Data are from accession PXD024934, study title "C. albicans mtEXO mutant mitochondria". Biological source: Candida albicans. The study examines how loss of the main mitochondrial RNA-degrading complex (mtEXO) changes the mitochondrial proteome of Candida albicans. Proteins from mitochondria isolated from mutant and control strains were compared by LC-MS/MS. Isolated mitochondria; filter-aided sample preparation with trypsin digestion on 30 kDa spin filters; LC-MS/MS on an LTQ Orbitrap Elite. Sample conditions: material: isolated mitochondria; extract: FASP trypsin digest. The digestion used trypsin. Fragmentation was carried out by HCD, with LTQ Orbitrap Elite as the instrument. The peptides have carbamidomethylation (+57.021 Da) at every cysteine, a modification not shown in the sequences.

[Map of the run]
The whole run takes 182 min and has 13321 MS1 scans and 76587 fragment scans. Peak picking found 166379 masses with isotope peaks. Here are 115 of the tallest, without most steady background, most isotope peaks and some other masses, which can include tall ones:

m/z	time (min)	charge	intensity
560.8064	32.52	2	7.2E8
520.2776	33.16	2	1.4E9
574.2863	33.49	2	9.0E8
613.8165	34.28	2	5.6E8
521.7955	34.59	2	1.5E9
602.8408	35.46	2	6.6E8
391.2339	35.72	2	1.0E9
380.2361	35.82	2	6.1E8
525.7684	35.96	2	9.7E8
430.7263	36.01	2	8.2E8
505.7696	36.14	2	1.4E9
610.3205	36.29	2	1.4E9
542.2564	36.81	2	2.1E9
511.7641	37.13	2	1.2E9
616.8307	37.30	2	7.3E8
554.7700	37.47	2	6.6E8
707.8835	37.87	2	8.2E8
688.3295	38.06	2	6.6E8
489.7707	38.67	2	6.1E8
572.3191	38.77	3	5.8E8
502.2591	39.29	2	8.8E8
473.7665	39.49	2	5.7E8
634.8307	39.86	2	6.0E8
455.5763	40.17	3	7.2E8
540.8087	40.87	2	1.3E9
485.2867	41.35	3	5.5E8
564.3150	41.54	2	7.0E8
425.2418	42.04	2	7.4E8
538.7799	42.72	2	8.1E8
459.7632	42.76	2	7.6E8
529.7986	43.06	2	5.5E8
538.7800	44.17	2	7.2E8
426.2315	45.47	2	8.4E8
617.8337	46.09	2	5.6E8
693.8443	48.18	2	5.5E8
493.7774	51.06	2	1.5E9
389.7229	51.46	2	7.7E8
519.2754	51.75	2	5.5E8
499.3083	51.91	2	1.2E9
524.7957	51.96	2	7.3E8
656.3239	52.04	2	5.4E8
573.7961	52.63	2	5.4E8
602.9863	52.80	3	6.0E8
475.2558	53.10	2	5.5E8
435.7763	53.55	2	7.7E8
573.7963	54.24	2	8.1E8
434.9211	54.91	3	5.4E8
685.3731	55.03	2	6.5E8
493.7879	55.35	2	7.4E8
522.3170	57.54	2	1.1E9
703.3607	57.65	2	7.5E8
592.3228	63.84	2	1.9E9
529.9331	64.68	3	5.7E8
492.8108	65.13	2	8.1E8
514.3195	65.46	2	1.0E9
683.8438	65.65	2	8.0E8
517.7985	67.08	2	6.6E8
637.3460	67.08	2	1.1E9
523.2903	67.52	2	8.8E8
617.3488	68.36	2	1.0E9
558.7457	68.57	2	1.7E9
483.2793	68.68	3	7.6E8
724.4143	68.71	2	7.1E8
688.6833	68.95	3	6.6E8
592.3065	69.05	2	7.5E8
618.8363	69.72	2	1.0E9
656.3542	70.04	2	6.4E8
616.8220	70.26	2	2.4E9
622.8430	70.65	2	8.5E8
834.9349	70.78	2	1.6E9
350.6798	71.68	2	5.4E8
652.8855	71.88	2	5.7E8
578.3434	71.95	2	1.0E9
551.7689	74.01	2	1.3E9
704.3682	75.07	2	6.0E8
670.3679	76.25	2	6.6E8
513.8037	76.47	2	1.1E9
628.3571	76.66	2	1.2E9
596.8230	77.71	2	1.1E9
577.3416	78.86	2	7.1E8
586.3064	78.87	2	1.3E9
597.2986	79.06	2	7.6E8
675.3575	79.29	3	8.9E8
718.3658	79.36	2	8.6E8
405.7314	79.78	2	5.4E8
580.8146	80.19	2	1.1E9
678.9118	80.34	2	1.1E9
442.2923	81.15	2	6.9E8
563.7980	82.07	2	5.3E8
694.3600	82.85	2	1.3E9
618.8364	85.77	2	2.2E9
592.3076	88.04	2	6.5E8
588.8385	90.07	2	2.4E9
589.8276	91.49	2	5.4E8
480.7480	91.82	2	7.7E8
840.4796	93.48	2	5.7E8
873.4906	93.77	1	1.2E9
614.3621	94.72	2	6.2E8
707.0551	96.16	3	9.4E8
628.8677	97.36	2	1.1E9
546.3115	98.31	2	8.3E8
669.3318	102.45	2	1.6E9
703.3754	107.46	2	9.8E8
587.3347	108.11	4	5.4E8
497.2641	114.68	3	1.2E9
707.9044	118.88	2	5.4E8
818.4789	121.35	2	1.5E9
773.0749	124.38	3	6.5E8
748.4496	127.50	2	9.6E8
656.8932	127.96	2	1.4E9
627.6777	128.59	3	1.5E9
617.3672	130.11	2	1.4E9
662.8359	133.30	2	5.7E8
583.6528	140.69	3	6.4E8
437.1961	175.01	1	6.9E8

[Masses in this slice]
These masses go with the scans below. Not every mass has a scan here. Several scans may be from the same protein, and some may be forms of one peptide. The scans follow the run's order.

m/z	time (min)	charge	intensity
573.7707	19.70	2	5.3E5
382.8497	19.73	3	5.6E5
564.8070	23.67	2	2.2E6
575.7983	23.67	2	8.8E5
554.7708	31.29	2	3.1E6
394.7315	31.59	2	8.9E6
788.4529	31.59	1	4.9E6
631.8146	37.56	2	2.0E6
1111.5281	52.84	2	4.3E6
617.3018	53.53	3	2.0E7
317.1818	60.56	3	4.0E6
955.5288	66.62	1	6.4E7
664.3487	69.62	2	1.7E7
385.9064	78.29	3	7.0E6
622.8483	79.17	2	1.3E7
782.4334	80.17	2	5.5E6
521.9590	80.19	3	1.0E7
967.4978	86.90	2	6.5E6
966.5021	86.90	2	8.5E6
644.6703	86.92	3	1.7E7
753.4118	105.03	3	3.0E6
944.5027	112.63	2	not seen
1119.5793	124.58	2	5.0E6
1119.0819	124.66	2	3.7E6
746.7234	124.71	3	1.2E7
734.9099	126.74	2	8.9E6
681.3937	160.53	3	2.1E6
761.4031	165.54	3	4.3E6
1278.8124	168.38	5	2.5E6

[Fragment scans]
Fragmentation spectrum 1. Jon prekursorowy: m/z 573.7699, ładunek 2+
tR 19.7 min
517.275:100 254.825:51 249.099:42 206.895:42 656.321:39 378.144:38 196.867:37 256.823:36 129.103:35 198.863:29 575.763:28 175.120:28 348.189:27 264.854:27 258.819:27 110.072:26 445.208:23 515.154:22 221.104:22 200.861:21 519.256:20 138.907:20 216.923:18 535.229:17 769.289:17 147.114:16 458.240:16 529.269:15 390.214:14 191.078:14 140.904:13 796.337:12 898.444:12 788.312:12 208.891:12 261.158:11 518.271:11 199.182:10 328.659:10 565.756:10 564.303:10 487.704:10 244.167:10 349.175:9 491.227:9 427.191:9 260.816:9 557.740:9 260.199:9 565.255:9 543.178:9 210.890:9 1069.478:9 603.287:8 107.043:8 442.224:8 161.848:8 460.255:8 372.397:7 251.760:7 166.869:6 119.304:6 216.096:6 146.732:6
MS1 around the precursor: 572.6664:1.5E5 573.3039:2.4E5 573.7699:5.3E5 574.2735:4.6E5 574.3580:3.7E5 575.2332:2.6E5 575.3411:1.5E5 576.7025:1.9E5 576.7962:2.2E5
Peaks accounted for: 175.120 y1, 390.214 y3, 519.256 y4, 656.321 y5, 328.659 y5^2+, 898.444 y7, 249.099 b2, 378.144 b3, 491.227 b4, 221.104 a2, 565.255 precursor-17^2+, 110.072 immonium H, 565.756 precursor-17^2+ isotope
First choice: (-17.03)-QHELHETNR (confidence 99%)

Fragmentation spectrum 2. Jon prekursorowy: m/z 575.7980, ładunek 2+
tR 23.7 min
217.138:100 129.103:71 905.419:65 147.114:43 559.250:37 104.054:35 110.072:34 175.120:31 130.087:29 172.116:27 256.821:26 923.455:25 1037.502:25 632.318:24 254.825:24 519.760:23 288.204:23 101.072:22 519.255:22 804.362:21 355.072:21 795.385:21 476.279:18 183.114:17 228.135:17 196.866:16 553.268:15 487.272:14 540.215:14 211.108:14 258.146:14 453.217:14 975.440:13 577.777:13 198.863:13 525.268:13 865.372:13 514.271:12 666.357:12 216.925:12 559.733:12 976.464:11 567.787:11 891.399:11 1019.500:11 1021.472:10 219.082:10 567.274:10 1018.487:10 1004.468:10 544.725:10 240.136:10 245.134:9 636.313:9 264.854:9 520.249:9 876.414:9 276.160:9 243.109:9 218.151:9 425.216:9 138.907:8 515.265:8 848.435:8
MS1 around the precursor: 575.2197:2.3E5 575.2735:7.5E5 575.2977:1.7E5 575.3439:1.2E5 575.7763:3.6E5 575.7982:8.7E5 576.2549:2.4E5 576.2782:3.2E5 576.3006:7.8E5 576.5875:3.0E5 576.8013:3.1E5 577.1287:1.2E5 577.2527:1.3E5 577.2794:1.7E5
Peaks accounted for: none
First choice: no peptide assigned

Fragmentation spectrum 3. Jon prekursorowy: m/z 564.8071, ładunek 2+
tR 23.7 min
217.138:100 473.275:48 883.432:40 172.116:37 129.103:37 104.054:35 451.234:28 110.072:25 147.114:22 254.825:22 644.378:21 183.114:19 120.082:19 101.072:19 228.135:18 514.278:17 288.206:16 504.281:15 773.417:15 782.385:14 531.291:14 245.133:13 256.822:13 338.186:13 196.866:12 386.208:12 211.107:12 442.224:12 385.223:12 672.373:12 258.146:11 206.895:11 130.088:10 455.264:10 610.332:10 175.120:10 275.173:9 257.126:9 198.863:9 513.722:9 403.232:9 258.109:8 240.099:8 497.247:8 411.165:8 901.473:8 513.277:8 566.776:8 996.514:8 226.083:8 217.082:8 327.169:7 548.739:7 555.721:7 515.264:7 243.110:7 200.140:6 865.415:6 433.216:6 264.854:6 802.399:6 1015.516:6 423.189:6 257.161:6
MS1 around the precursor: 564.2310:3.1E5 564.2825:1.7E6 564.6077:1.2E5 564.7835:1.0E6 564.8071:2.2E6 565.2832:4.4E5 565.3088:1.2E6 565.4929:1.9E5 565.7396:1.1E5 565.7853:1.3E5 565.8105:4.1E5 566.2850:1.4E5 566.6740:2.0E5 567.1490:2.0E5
Peaks accounted for: 147.114 y1, 275.173 y2, 403.232 y3, 531.291 y4, 644.378 y5, 773.417 y6, 901.473 y7, 1015.516 y8, 228.135 b2, 129.103 y1-18, 130.088 y1-17, 257.161 y2-18, 258.146 y2-17, 385.223 y3-18, 386.208 y3-17, 513.277 y4-18, 211.107 b2-17, 338.186 b3-18, 200.140 a2, 101.072 immonium Q
First choice: LNQEIQQQK (confidence 99%)

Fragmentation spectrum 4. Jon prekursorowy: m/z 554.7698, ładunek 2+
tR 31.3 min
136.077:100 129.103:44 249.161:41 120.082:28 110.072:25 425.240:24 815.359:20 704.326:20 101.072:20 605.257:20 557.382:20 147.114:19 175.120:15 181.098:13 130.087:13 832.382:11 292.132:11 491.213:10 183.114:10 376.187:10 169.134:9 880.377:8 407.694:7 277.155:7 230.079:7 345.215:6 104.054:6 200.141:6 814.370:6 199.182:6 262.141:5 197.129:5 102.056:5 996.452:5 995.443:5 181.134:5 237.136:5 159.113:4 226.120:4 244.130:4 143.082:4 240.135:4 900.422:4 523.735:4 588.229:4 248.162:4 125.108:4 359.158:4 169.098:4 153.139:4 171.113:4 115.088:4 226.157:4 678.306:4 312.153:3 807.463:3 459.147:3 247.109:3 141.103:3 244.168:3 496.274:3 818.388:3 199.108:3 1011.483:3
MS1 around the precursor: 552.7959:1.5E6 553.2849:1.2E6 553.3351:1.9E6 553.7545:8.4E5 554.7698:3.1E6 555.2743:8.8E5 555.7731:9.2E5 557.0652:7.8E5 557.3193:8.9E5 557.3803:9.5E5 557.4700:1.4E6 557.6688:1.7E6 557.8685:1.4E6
Peaks accounted for: 147.114 y1, 262.141 y2, 376.187 y3, 491.213 y4, 605.257 y5, 704.326 y6, 832.382 y7, 995.443 y8, 277.155 b2, 129.103 y1-18, 130.087 y1-17, 244.130 y2-18, 359.158 y3-17, 588.229 y5-17, 814.370 y7-18, 815.359 y7-17, 407.694 y7-18^2+, 249.161 a2, 230.079 ND internal, 292.132 YQ internal, 459.147 NDND internal, 101.072 immonium Q, 136.077 immonium Y, 996.452 y8 isotope
First choice: LYQVNDNDK (confidence 99%)

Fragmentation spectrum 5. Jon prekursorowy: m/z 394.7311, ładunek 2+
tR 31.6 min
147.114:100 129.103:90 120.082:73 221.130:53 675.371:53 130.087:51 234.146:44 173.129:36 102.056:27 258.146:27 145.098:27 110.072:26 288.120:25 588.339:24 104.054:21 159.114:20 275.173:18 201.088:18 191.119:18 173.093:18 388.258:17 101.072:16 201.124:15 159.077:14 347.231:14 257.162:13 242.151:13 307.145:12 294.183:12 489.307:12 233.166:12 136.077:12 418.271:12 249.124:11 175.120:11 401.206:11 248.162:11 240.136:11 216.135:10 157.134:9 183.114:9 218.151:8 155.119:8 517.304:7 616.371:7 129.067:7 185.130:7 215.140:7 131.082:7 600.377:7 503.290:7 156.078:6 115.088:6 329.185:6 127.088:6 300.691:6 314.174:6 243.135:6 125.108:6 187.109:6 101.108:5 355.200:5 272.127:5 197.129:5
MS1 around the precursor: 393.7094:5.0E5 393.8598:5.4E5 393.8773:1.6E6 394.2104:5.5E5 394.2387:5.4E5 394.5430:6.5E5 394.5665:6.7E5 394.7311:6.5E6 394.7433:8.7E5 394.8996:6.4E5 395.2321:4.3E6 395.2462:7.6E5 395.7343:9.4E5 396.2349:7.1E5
Peaks accounted for: 147.114 y1, 275.173 y2, 388.258 y3, 517.304 y4, 588.339 y5, 675.371 y6, 201.124 b2, 401.206 b4, 129.103 y1-18, 130.087 y1-17, 257.162 y2-18, 258.146 y2-17, 329.185 y6-18^2+, 183.114 b2-18, 173.129 a2, 288.120 SAE internal, 314.174 AEL internal, 101.072 immonium Q, 101.108 immonium K, 102.056 immonium E
First choice: LSAELQK (confidence 99%)

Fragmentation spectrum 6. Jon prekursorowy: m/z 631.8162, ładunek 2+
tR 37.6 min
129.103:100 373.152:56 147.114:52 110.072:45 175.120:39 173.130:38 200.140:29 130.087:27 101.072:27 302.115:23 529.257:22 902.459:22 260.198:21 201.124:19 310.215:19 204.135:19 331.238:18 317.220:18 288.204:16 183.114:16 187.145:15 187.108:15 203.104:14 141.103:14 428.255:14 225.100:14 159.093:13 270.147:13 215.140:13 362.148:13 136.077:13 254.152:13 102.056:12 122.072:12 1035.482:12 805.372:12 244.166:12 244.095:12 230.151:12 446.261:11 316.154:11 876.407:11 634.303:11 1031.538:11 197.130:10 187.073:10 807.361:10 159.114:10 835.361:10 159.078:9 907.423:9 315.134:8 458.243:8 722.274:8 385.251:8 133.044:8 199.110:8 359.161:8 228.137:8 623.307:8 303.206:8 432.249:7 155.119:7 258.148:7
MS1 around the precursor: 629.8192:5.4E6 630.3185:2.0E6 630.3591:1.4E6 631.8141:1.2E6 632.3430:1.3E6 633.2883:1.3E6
Peaks accounted for: 147.114 y1, 260.198 y2, 805.372 y8, 876.407 y9, 201.124 b2, 129.103 y1-18, 130.087 y1-17, 183.114 b2-18, 270.147 b3-18, 173.130 a2, 623.307 precursor-17^2+, 258.148 SVA internal
First choice: LSSVASGN(+0.98)GDNLK (confidence 50%); or LSSVASGNGDN(+0.98)LK (confidence 20%)
Localization is not certain.

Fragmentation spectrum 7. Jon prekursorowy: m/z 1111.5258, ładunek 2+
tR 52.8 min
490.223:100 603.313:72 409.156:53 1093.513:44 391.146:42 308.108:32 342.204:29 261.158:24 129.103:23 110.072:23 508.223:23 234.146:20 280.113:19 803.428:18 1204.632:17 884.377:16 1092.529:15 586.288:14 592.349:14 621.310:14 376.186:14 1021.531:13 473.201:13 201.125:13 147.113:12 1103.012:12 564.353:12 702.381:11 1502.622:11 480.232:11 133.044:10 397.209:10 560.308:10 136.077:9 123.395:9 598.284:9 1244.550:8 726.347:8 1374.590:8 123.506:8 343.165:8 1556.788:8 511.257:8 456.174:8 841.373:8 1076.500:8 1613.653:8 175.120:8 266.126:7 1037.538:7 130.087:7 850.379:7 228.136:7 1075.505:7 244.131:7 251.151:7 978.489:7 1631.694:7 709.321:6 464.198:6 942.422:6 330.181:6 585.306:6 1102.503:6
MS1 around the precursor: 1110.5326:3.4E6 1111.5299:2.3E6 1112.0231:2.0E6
Peaks accounted for: 147.113 y1, 234.146 y2, 397.209 y3, 511.257 y4, 598.284 y5, 726.347 y6, 841.373 y7, 942.422 y8, 1244.550 y11, 1502.622 y13, 884.377 y15^2+, 342.204 b3, 592.349 b5, 978.489 b8, 129.103 y1-18, 130.087 y1-17, 709.321 y6-17, 1613.653 y14-17, 564.353 a5, 1102.503 precursor-18^2+, 1103.012 precursor-17^2+, 110.072 immonium H, 136.077 immonium Y
First choice: ILDIHQEETNSTDQSNYSK (confidence 90%)

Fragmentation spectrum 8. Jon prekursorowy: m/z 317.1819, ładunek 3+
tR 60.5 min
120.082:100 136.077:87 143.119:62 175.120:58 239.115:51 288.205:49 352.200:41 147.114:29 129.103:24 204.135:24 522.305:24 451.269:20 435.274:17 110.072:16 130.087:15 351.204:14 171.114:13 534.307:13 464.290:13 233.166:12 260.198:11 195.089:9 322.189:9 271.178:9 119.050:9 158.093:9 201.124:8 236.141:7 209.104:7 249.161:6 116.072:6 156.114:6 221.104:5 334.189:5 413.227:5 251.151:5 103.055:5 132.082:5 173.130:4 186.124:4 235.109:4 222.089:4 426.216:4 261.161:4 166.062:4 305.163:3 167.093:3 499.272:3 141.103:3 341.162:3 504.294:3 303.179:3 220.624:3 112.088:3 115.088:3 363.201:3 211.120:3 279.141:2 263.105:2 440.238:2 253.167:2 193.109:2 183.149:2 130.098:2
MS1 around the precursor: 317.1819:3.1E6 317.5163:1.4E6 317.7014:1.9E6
Peaks accounted for: 175.120 y1, 288.205 y2, 451.269 y3, 239.115 b2, 352.200 b3, 499.272 b4, 158.093 y1-17, 271.178 y2-17, 221.104 b2-18, 334.189 b3-18, 211.120 a2, 233.166 LF-28 internal, 251.151 HL internal, 261.161 LF internal, 110.072 immonium H, 112.088 immonium R-17, 120.082 immonium F, 136.077 immonium Y
First choice: THLFYIR (confidence 99%)

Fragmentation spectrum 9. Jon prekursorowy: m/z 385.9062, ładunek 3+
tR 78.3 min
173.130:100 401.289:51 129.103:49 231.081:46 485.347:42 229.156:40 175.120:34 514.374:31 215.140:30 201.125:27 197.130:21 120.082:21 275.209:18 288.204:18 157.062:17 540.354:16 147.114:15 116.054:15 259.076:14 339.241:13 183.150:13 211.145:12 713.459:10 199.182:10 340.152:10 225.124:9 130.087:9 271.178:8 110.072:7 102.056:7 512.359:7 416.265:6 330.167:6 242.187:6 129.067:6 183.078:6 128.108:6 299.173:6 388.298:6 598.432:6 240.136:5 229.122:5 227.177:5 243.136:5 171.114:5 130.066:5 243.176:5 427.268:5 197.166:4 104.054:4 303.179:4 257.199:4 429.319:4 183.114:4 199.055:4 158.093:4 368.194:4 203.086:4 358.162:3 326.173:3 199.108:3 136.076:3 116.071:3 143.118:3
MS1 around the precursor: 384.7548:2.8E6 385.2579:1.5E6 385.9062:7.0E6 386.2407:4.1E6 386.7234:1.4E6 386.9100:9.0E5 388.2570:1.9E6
Peaks accounted for: 147.114 y1, 275.209 y2, 388.298 y3, 485.347 y4, 243.176 y4^2+, 598.432 y5, 713.459 y6, 201.125 b2, 330.167 b3, 129.103 y1-18, 130.087 y1-17, 257.199 y2-18, 183.114 b2-18, 173.130 a2, 326.173 DIP internal, 339.241 PLK internal, 340.152 EID-18 internal, 358.162 EID internal, 102.056 immonium E
First choice: SLEIDIPLKK (confidence 99%)

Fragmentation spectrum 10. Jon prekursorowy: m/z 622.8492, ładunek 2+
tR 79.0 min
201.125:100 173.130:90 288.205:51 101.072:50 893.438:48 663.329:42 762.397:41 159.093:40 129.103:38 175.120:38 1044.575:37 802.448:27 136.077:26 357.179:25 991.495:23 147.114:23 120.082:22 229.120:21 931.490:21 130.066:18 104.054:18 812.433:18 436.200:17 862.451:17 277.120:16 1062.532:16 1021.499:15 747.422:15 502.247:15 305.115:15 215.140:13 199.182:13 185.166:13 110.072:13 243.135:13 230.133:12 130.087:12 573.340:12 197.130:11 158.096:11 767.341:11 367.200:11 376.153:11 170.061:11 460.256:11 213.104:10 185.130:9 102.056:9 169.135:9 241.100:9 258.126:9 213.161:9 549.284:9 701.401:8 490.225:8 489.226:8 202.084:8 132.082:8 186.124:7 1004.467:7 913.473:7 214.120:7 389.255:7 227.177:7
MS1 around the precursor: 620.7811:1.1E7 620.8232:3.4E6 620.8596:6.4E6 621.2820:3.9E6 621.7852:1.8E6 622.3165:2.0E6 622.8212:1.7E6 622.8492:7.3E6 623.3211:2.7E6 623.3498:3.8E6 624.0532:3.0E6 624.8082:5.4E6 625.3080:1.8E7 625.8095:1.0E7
Peaks accounted for: 175.120 y1, 288.205 y2, 460.256 y4, 573.340 y5, 701.401 y6, 802.448 y7, 931.490 y8, 1044.575 y9, 201.125 b2, 913.473 y8-18, 173.130 a2, 101.072 immonium Q, 102.056 immonium E
First choice: TVLETQLGDIR (confidence 99%)

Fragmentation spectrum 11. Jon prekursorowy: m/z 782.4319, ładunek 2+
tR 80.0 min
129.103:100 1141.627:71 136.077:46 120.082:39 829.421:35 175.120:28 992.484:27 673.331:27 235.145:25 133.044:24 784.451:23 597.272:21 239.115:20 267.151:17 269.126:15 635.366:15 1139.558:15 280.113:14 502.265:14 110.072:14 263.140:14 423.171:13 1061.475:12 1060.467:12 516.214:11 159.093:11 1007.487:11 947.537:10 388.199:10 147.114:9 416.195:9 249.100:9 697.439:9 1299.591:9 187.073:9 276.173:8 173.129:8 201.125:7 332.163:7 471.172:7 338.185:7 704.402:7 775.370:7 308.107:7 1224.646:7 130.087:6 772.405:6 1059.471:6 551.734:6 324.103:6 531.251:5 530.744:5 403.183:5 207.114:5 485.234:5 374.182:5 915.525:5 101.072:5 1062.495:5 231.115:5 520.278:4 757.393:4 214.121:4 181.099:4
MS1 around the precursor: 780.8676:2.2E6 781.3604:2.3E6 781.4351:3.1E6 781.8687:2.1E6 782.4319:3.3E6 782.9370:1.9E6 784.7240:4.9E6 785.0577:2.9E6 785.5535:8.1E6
Peaks accounted for: 175.120 y1, 915.525 y8, 1141.627 y10, 635.366 y11^2+, 267.151 a2, 120.082 immonium F
First choice: FFKPETNEIVAIR (confidence 90%)

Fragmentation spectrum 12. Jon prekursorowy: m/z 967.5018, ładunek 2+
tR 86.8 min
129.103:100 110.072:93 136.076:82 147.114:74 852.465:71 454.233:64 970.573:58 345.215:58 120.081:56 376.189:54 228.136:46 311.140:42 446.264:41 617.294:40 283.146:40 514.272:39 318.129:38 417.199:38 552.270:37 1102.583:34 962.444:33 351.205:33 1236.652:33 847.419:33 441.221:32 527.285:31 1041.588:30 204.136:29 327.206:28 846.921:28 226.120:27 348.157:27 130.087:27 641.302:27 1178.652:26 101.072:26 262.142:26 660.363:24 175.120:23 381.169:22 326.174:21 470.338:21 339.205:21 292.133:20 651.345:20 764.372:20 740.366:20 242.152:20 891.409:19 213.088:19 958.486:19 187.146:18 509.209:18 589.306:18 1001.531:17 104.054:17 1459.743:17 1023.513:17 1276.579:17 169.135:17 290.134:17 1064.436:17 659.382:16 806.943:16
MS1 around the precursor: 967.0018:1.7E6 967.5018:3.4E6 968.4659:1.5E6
Peaks accounted for: 147.114 y1, 262.142 y2, 376.189 y3, 659.382 y6, 970.573 y9, 1041.588 y10, 1178.652 y11, 311.140 b2, 891.409 b7, 962.444 b8, 129.103 y1-18, 130.087 y1-17, 509.209 b4-18, 283.146 a2, 101.072 immonium Q, 110.072 immonium H, 120.081 immonium F, 136.076 immonium Y
First choice: FYESVQHAPTLGLINDK picked at isotope +2 (confidence 99%)

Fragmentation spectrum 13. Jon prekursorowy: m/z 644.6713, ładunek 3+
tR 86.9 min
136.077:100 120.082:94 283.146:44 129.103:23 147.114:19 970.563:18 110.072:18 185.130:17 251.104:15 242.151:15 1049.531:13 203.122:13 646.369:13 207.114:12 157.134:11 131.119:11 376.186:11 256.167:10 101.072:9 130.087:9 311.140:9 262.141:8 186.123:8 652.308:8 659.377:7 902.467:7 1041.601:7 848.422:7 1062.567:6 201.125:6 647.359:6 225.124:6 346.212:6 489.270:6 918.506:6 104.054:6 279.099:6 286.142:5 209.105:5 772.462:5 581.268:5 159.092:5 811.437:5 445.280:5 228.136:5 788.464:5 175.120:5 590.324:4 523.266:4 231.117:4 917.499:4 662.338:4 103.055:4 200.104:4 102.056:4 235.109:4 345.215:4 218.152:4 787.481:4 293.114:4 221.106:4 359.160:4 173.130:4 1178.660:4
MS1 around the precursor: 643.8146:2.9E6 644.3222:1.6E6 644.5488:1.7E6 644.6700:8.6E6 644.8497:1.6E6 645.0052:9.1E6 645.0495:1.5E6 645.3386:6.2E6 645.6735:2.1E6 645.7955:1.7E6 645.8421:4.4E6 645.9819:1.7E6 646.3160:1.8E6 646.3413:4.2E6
Peaks accounted for: 147.114 y1, 262.141 y2, 376.186 y3, 489.270 y4, 659.377 y6, 772.462 y7, 970.563 y9, 1041.601 y10, 1178.660 y11, 811.437 y15^2+, 311.140 b2, 129.103 y1-18, 130.087 y1-17, 359.160 y3-17, 283.146 a2, 209.105 HA internal, 228.136 VQ internal, 293.114 YE internal, 101.072 immonium Q, 102.056 immonium E, 110.072 immonium H, 120.082 immonium F, 136.077 immonium Y
First choice: FYESVQHAPTLGLINDK (confidence 99%)

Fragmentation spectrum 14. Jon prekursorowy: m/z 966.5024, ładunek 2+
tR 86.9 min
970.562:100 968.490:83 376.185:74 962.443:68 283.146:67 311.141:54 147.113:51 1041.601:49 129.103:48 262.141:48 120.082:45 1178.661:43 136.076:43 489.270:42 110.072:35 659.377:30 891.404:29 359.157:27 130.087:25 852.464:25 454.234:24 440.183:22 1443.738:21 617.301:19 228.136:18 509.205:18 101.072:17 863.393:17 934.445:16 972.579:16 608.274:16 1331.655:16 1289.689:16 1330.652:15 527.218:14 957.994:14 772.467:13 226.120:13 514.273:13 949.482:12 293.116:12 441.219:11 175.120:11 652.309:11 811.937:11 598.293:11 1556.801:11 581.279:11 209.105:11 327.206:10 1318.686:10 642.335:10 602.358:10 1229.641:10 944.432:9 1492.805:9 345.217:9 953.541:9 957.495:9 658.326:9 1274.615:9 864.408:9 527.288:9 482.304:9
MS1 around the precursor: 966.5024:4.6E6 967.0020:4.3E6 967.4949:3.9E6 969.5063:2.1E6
Same neutral mass as scan 13, in a different charge state and at about the same time. The peaks in common include scan 13's y2, y3, y4, y6, y7, y9, y10 and y11.
Peaks accounted for: 147.113 y1, 262.141 y2, 376.185 y3, 489.270 y4, 602.358 y5, 659.377 y6, 772.467 y7, 970.562 y9, 1041.601 y10, 1178.661 y11, 311.141 b2, 440.183 b3, 527.218 b4, 891.404 b7, 962.443 b8, 1330.652 b12, 1443.738 b13, 129.103 y1-18, 130.087 y1-17, 359.157 y3-17, 953.541 y9-17, 1289.689 y12-17, 509.205 b4-18, 608.274 b5-18, 944.432 b8-18, 283.146 a2, 934.445 a8, 957.495 precursor-18^2+, 957.994 precursor-17^2+, 209.105 HA internal, 228.136 VQ internal, 293.116 YE internal, 482.304 PTLGL internal, 101.072 immonium Q, 110.072 immonium H, 120.082 immonium F, 136.076 immonium Y, 1331.655 b12 isotope
First choice: FYESVQHAPTLGLINDK (confidence 99%)

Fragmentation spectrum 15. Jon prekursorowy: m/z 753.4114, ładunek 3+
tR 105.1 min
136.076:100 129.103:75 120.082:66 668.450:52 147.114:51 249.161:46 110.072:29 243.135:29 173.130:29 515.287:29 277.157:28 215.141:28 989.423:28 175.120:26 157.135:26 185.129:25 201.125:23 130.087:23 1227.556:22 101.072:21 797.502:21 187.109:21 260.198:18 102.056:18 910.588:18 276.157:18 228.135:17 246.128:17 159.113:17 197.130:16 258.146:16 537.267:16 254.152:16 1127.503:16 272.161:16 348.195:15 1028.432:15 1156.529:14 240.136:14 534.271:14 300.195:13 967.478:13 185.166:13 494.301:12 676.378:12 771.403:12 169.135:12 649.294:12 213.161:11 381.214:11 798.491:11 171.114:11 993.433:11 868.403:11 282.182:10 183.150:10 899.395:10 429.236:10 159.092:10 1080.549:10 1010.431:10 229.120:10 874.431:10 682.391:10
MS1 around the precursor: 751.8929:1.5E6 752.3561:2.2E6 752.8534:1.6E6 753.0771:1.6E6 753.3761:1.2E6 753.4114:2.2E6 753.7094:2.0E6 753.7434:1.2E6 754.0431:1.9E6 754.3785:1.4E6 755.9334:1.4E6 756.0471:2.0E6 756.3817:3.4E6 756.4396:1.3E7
Peaks accounted for: 175.120 y1, 668.450 y6, 797.502 y7, 910.588 y8, 243.135 b2, 215.141 a2, 101.072 immonium Q, 102.056 immonium E, 120.082 immonium F
First choice: IEKFPESQTDTAIEPLAIVR picked at isotope +1 (confidence 80%)

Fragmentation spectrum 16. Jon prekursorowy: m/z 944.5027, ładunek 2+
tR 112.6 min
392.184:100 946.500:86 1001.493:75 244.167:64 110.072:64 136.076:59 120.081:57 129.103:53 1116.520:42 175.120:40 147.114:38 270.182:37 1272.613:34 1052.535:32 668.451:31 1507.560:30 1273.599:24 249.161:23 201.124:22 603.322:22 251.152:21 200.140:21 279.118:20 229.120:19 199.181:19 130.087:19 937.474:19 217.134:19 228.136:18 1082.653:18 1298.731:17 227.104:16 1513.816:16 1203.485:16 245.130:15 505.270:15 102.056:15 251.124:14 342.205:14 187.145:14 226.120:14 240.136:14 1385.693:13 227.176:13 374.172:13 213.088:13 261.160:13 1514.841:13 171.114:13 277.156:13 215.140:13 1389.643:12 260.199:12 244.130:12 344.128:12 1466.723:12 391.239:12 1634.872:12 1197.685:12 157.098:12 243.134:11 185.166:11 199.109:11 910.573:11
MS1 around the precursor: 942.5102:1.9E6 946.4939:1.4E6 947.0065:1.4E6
Peaks accounted for: 175.120 y1, 668.451 y6, 910.573 y8, 1082.653 y10, 1197.685 y11, 1298.731 y12, 1513.816 y14, 245.130 b2, 374.172 b3, 217.134 a2, 102.056 immonium E, 120.081 immonium F
First choice: FPESQTDTAIEPLAIVR picked at isotope +1 (confidence 95%)

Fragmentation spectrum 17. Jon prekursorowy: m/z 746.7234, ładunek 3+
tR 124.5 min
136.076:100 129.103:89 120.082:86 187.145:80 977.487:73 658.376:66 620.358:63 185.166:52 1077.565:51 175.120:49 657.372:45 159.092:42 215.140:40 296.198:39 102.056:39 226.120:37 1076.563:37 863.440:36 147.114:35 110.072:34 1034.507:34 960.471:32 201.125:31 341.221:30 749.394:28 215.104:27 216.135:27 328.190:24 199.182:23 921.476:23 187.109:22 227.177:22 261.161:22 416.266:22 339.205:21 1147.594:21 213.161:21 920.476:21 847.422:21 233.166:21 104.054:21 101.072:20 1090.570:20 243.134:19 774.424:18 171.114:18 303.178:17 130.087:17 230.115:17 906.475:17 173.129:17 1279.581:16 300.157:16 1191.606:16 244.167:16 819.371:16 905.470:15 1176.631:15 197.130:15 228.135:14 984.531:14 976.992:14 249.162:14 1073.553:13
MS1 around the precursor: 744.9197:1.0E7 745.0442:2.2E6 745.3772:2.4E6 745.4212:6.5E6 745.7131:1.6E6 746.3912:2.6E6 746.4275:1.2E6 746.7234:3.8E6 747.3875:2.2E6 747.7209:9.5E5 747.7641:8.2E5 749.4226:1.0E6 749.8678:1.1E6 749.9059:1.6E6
Peaks accounted for: 175.120 y1, 303.178 y2, 416.266 y3, 620.358 y5, 749.394 y6, 863.440 y7, 977.487 y8, 1090.570 y9, 216.135 b2, 774.424 b7, 905.470 b8, 1034.507 b9, 1147.594 b10, 960.471 y8-17, 1073.553 y9-17, 339.205 PQL internal, 341.221 LLN internal, 101.072 immonium Q, 102.056 immonium E, 104.054 immonium M, 120.082 immonium F, 136.076 immonium Y, 906.475 b8 isotope
First choice: SKPQLGYMELLNNEGFLQR picked at isotope +1 (confidence 99%)

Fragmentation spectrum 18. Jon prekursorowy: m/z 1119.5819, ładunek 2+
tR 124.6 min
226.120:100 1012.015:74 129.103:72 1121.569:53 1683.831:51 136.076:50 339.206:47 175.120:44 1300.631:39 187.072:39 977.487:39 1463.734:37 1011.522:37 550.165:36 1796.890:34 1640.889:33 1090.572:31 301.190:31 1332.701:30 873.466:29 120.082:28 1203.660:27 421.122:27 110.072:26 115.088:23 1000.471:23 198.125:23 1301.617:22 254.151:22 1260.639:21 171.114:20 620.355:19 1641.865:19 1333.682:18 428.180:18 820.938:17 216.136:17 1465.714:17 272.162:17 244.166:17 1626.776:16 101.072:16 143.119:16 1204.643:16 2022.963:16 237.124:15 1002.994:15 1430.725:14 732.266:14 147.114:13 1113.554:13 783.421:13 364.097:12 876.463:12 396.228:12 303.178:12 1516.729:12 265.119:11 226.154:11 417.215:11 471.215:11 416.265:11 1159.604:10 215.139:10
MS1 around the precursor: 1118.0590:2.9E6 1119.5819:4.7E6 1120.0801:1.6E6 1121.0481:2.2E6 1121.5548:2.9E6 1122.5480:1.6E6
Peaks accounted for: 175.120 y1, 303.178 y2, 416.265 y3, 620.355 y5, 977.487 y8, 1090.572 y9, 1203.660 y10, 1332.701 y11, 1463.734 y12, 1683.831 y14, 1011.522 y17^2+, 216.136 b2, 1002.994 y17-17^2+, 198.125 b2-18, 339.206 PQL internal, 396.228 PQLG internal, 101.072 immonium Q, 120.082 immonium F, 136.076 immonium Y, 1012.015 y17^2+ isotope
First choice: SKPQLGYMELLNNEGFLQR picked at isotope +1 (confidence 98%)

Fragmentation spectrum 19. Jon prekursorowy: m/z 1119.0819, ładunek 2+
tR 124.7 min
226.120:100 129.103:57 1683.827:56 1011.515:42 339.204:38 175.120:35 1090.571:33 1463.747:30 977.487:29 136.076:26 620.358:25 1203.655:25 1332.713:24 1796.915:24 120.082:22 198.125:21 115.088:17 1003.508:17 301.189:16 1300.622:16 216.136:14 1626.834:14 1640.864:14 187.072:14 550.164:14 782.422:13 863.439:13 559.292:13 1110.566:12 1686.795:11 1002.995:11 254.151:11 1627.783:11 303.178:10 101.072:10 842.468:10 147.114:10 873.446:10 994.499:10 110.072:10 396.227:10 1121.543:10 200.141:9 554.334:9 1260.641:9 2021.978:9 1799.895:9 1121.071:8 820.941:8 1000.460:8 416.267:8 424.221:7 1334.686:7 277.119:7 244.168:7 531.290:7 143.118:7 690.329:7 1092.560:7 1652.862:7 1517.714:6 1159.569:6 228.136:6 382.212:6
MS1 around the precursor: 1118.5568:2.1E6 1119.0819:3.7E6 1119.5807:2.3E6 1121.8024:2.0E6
Peaks accounted for: 175.120 y1, 303.178 y2, 416.267 y3, 620.358 y5, 863.439 y7, 977.487 y8, 1090.571 y9, 1203.655 y10, 1332.713 y11, 1463.747 y12, 1683.827 y14, 1796.915 y15, 1011.515 y17^2+, 216.136 b2, 554.334 b5, 1002.995 y17-17^2+, 198.125 b2-18, 424.221 b4-17, 1110.566 precursor-17^2+, 187.072 EG internal, 200.141 LN-28 internal, 226.120 PQ internal, 228.136 LN internal, 339.204 PQL internal, 396.227 PQLG internal, 559.292 PQLGY internal, 690.329 PQLGYM internal, 101.072 immonium Q, 120.082 immonium F, 136.076 immonium Y
First choice: SKPQLGYMELLNNEGFLQR (confidence 99%)

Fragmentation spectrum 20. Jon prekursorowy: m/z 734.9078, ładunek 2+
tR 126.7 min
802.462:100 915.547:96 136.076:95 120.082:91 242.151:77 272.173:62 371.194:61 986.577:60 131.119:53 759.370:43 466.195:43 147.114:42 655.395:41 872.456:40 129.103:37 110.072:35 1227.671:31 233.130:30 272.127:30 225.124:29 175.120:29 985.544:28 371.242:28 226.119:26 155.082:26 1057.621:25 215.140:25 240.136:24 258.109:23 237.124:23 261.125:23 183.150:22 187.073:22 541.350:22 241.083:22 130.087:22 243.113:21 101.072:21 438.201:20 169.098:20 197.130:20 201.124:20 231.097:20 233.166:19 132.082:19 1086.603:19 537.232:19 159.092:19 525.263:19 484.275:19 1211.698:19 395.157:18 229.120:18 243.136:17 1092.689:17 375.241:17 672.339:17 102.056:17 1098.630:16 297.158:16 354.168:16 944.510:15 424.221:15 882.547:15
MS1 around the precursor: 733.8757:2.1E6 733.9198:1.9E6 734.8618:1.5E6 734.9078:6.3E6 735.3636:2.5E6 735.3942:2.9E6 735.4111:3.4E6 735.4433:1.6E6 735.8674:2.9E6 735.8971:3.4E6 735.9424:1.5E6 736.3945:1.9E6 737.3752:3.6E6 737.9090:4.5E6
Peaks accounted for: 147.114 y1, 424.221 y3, 672.339 y5, 759.370 y6, 872.456 y7, 985.544 y8, 1098.630 y9, 1227.671 y10, 242.151 b2, 371.194 b3, 484.275 b4, 129.103 y1-18, 130.087 y1-17, 225.124 b2-17, 354.168 b3-17, 101.072 immonium Q, 102.056 immonium E, 120.082 immonium F, 136.076 immonium Y
First choice: IQELLLSFTNYK (confidence 99%)

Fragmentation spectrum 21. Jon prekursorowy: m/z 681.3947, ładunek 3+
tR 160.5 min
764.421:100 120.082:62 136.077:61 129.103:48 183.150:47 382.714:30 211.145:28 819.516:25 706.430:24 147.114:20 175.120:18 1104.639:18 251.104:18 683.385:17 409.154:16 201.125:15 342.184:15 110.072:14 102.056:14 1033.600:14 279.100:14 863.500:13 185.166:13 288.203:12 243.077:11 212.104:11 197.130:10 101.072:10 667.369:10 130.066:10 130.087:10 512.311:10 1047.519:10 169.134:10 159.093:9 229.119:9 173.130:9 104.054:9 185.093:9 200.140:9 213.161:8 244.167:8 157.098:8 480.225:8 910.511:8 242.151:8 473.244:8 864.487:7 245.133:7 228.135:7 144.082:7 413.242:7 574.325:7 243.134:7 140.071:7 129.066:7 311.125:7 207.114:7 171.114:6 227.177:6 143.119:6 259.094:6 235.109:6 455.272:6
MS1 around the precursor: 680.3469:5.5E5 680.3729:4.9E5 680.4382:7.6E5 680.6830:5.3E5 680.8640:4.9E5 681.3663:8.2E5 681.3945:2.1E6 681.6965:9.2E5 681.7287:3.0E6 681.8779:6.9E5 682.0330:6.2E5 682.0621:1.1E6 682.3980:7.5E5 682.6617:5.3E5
Peaks accounted for: 175.120 y1, 667.369 y6, 764.421 y7, 382.714 y7^2+, 863.500 y8, 1033.600 y10, 1104.639 y11, 157.098 b2, 706.430 b7-18, 129.103 a2, 228.135 VAG internal, 242.151 AGL internal, 455.272 PIML internal, 473.244 MLLD internal, 683.385 PIMLLD internal, 104.054 immonium M, 110.072 immonium H
First choice: GVPIMLLDVAGLVPNAHLGR (confidence 90%)

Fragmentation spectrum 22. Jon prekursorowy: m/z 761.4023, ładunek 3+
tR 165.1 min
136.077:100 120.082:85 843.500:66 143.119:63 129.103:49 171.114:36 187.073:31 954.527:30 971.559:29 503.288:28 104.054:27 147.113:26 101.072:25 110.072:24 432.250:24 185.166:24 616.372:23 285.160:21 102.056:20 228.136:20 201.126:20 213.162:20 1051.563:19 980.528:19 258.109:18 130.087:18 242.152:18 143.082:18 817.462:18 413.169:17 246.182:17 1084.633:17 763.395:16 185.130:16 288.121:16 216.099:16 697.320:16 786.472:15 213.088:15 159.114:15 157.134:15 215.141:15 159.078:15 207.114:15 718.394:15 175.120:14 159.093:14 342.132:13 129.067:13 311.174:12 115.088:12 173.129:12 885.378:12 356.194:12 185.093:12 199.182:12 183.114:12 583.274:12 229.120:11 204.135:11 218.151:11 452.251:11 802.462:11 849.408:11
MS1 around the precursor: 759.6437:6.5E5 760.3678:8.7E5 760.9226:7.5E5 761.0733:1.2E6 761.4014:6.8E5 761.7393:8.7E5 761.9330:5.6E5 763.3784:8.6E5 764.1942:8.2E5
Peaks accounted for: none
First choice: unassigned

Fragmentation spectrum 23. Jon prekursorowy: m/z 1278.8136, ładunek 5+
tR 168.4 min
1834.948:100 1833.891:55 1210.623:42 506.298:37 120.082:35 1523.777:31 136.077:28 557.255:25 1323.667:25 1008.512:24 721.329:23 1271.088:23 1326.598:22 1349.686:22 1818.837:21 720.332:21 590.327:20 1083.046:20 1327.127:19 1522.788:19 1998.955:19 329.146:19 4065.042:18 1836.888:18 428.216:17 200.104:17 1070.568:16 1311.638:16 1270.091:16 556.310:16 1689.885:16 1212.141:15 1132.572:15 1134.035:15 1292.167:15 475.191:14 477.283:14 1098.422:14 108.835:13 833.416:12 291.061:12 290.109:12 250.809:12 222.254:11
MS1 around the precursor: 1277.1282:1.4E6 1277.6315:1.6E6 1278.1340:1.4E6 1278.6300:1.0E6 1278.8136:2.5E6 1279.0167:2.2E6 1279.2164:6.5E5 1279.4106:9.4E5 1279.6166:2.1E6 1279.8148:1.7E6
Peaks accounted for: none
First choice: none found

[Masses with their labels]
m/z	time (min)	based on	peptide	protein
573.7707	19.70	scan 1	(-17.03)-QHELHETNR	GET1
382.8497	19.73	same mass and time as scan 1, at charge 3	(-17.03)-QHELHETNR	GET1
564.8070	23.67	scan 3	LNQEIQQQK	GET1
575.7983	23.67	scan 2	no label	-
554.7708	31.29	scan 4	LYQVNDNDK	Uncharacterized protein (A0A1D8PHC5)
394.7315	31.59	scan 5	LSAELQK	GET1
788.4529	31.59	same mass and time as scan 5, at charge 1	LSAELQK	GET1
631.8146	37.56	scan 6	LSSVASGN(+0.98)GDNLK (uncertain)	Uncharacterized protein (A0A1D8PHC5), if the peptide is right
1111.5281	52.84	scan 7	ILDIHQEETNSTDQSNYSK	Uncharacterized protein (A0A1D8PHC5)
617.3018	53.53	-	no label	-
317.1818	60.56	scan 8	THLFYIR	GET1
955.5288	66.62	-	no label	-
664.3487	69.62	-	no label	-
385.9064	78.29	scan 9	SLEIDIPLKK	Uncharacterized protein (A0A1D8PHC5)
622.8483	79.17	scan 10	TVLETQLGDIR	Uncharacterized protein (A0A1D8PHC5)
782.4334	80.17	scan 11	FFKPETNEIVAIR	Uncharacterized protein (A0A1D8PHC5)
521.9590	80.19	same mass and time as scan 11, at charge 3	FFKPETNEIVAIR	Uncharacterized protein (A0A1D8PHC5)
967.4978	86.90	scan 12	FYESVQHAPTLGLINDK picked at isotope +2	Uncharacterized protein (A0A1D8PHC5)
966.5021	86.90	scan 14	FYESVQHAPTLGLINDK	Uncharacterized protein (A0A1D8PHC5)
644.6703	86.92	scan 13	FYESVQHAPTLGLINDK	Uncharacterized protein (A0A1D8PHC5)
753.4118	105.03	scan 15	IEKFPESQTDTAIEPLAIVR picked at isotope +1 (uncertain)	Uncharacterized protein (A0A1D8PHC5), if the peptide is right
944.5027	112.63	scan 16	FPESQTDTAIEPLAIVR picked at isotope +1	Uncharacterized protein (A0A1D8PHC5)
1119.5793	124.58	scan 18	SKPQLGYMELLNNEGFLQR picked at isotope +1	Uncharacterized protein (A0A1D8PHC5)
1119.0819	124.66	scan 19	SKPQLGYMELLNNEGFLQR	Uncharacterized protein (A0A1D8PHC5)
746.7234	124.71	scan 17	SKPQLGYMELLNNEGFLQR picked at isotope +1	Uncharacterized protein (A0A1D8PHC5)
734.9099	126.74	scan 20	IQELLLSFTNYK	Uncharacterized protein (A0A1D8PHC5)
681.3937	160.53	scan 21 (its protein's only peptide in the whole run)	GVPIMLLDVAGLVPNAHLGR	OBG-type G domain-containing protein (Q5APB9) (rests on one peptide)
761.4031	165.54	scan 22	no label	-
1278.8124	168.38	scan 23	no label	-

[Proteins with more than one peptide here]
- Scans 1, 3, 5 and 8: 4 peptides of Golgi to ER traffic protein 1 (GET1, Q5ACW6). These scans cover residues 57-65, 89-104 and 133-139 of its 199 residues.
- Scans 4, 7, 9, 10, 11, 12, 13, 14, 16, 17, 18, 19 and 20: 9 peptides of Uncharacterized protein (CAALFM_C205220CA, A0A1D8PHC5). These scans cover residues 125-151, 185-216, 415-431, 540-550, 704-722, 745-756 and 946-954 of its 1032 residues. Scans 6 and 15 may belong here too.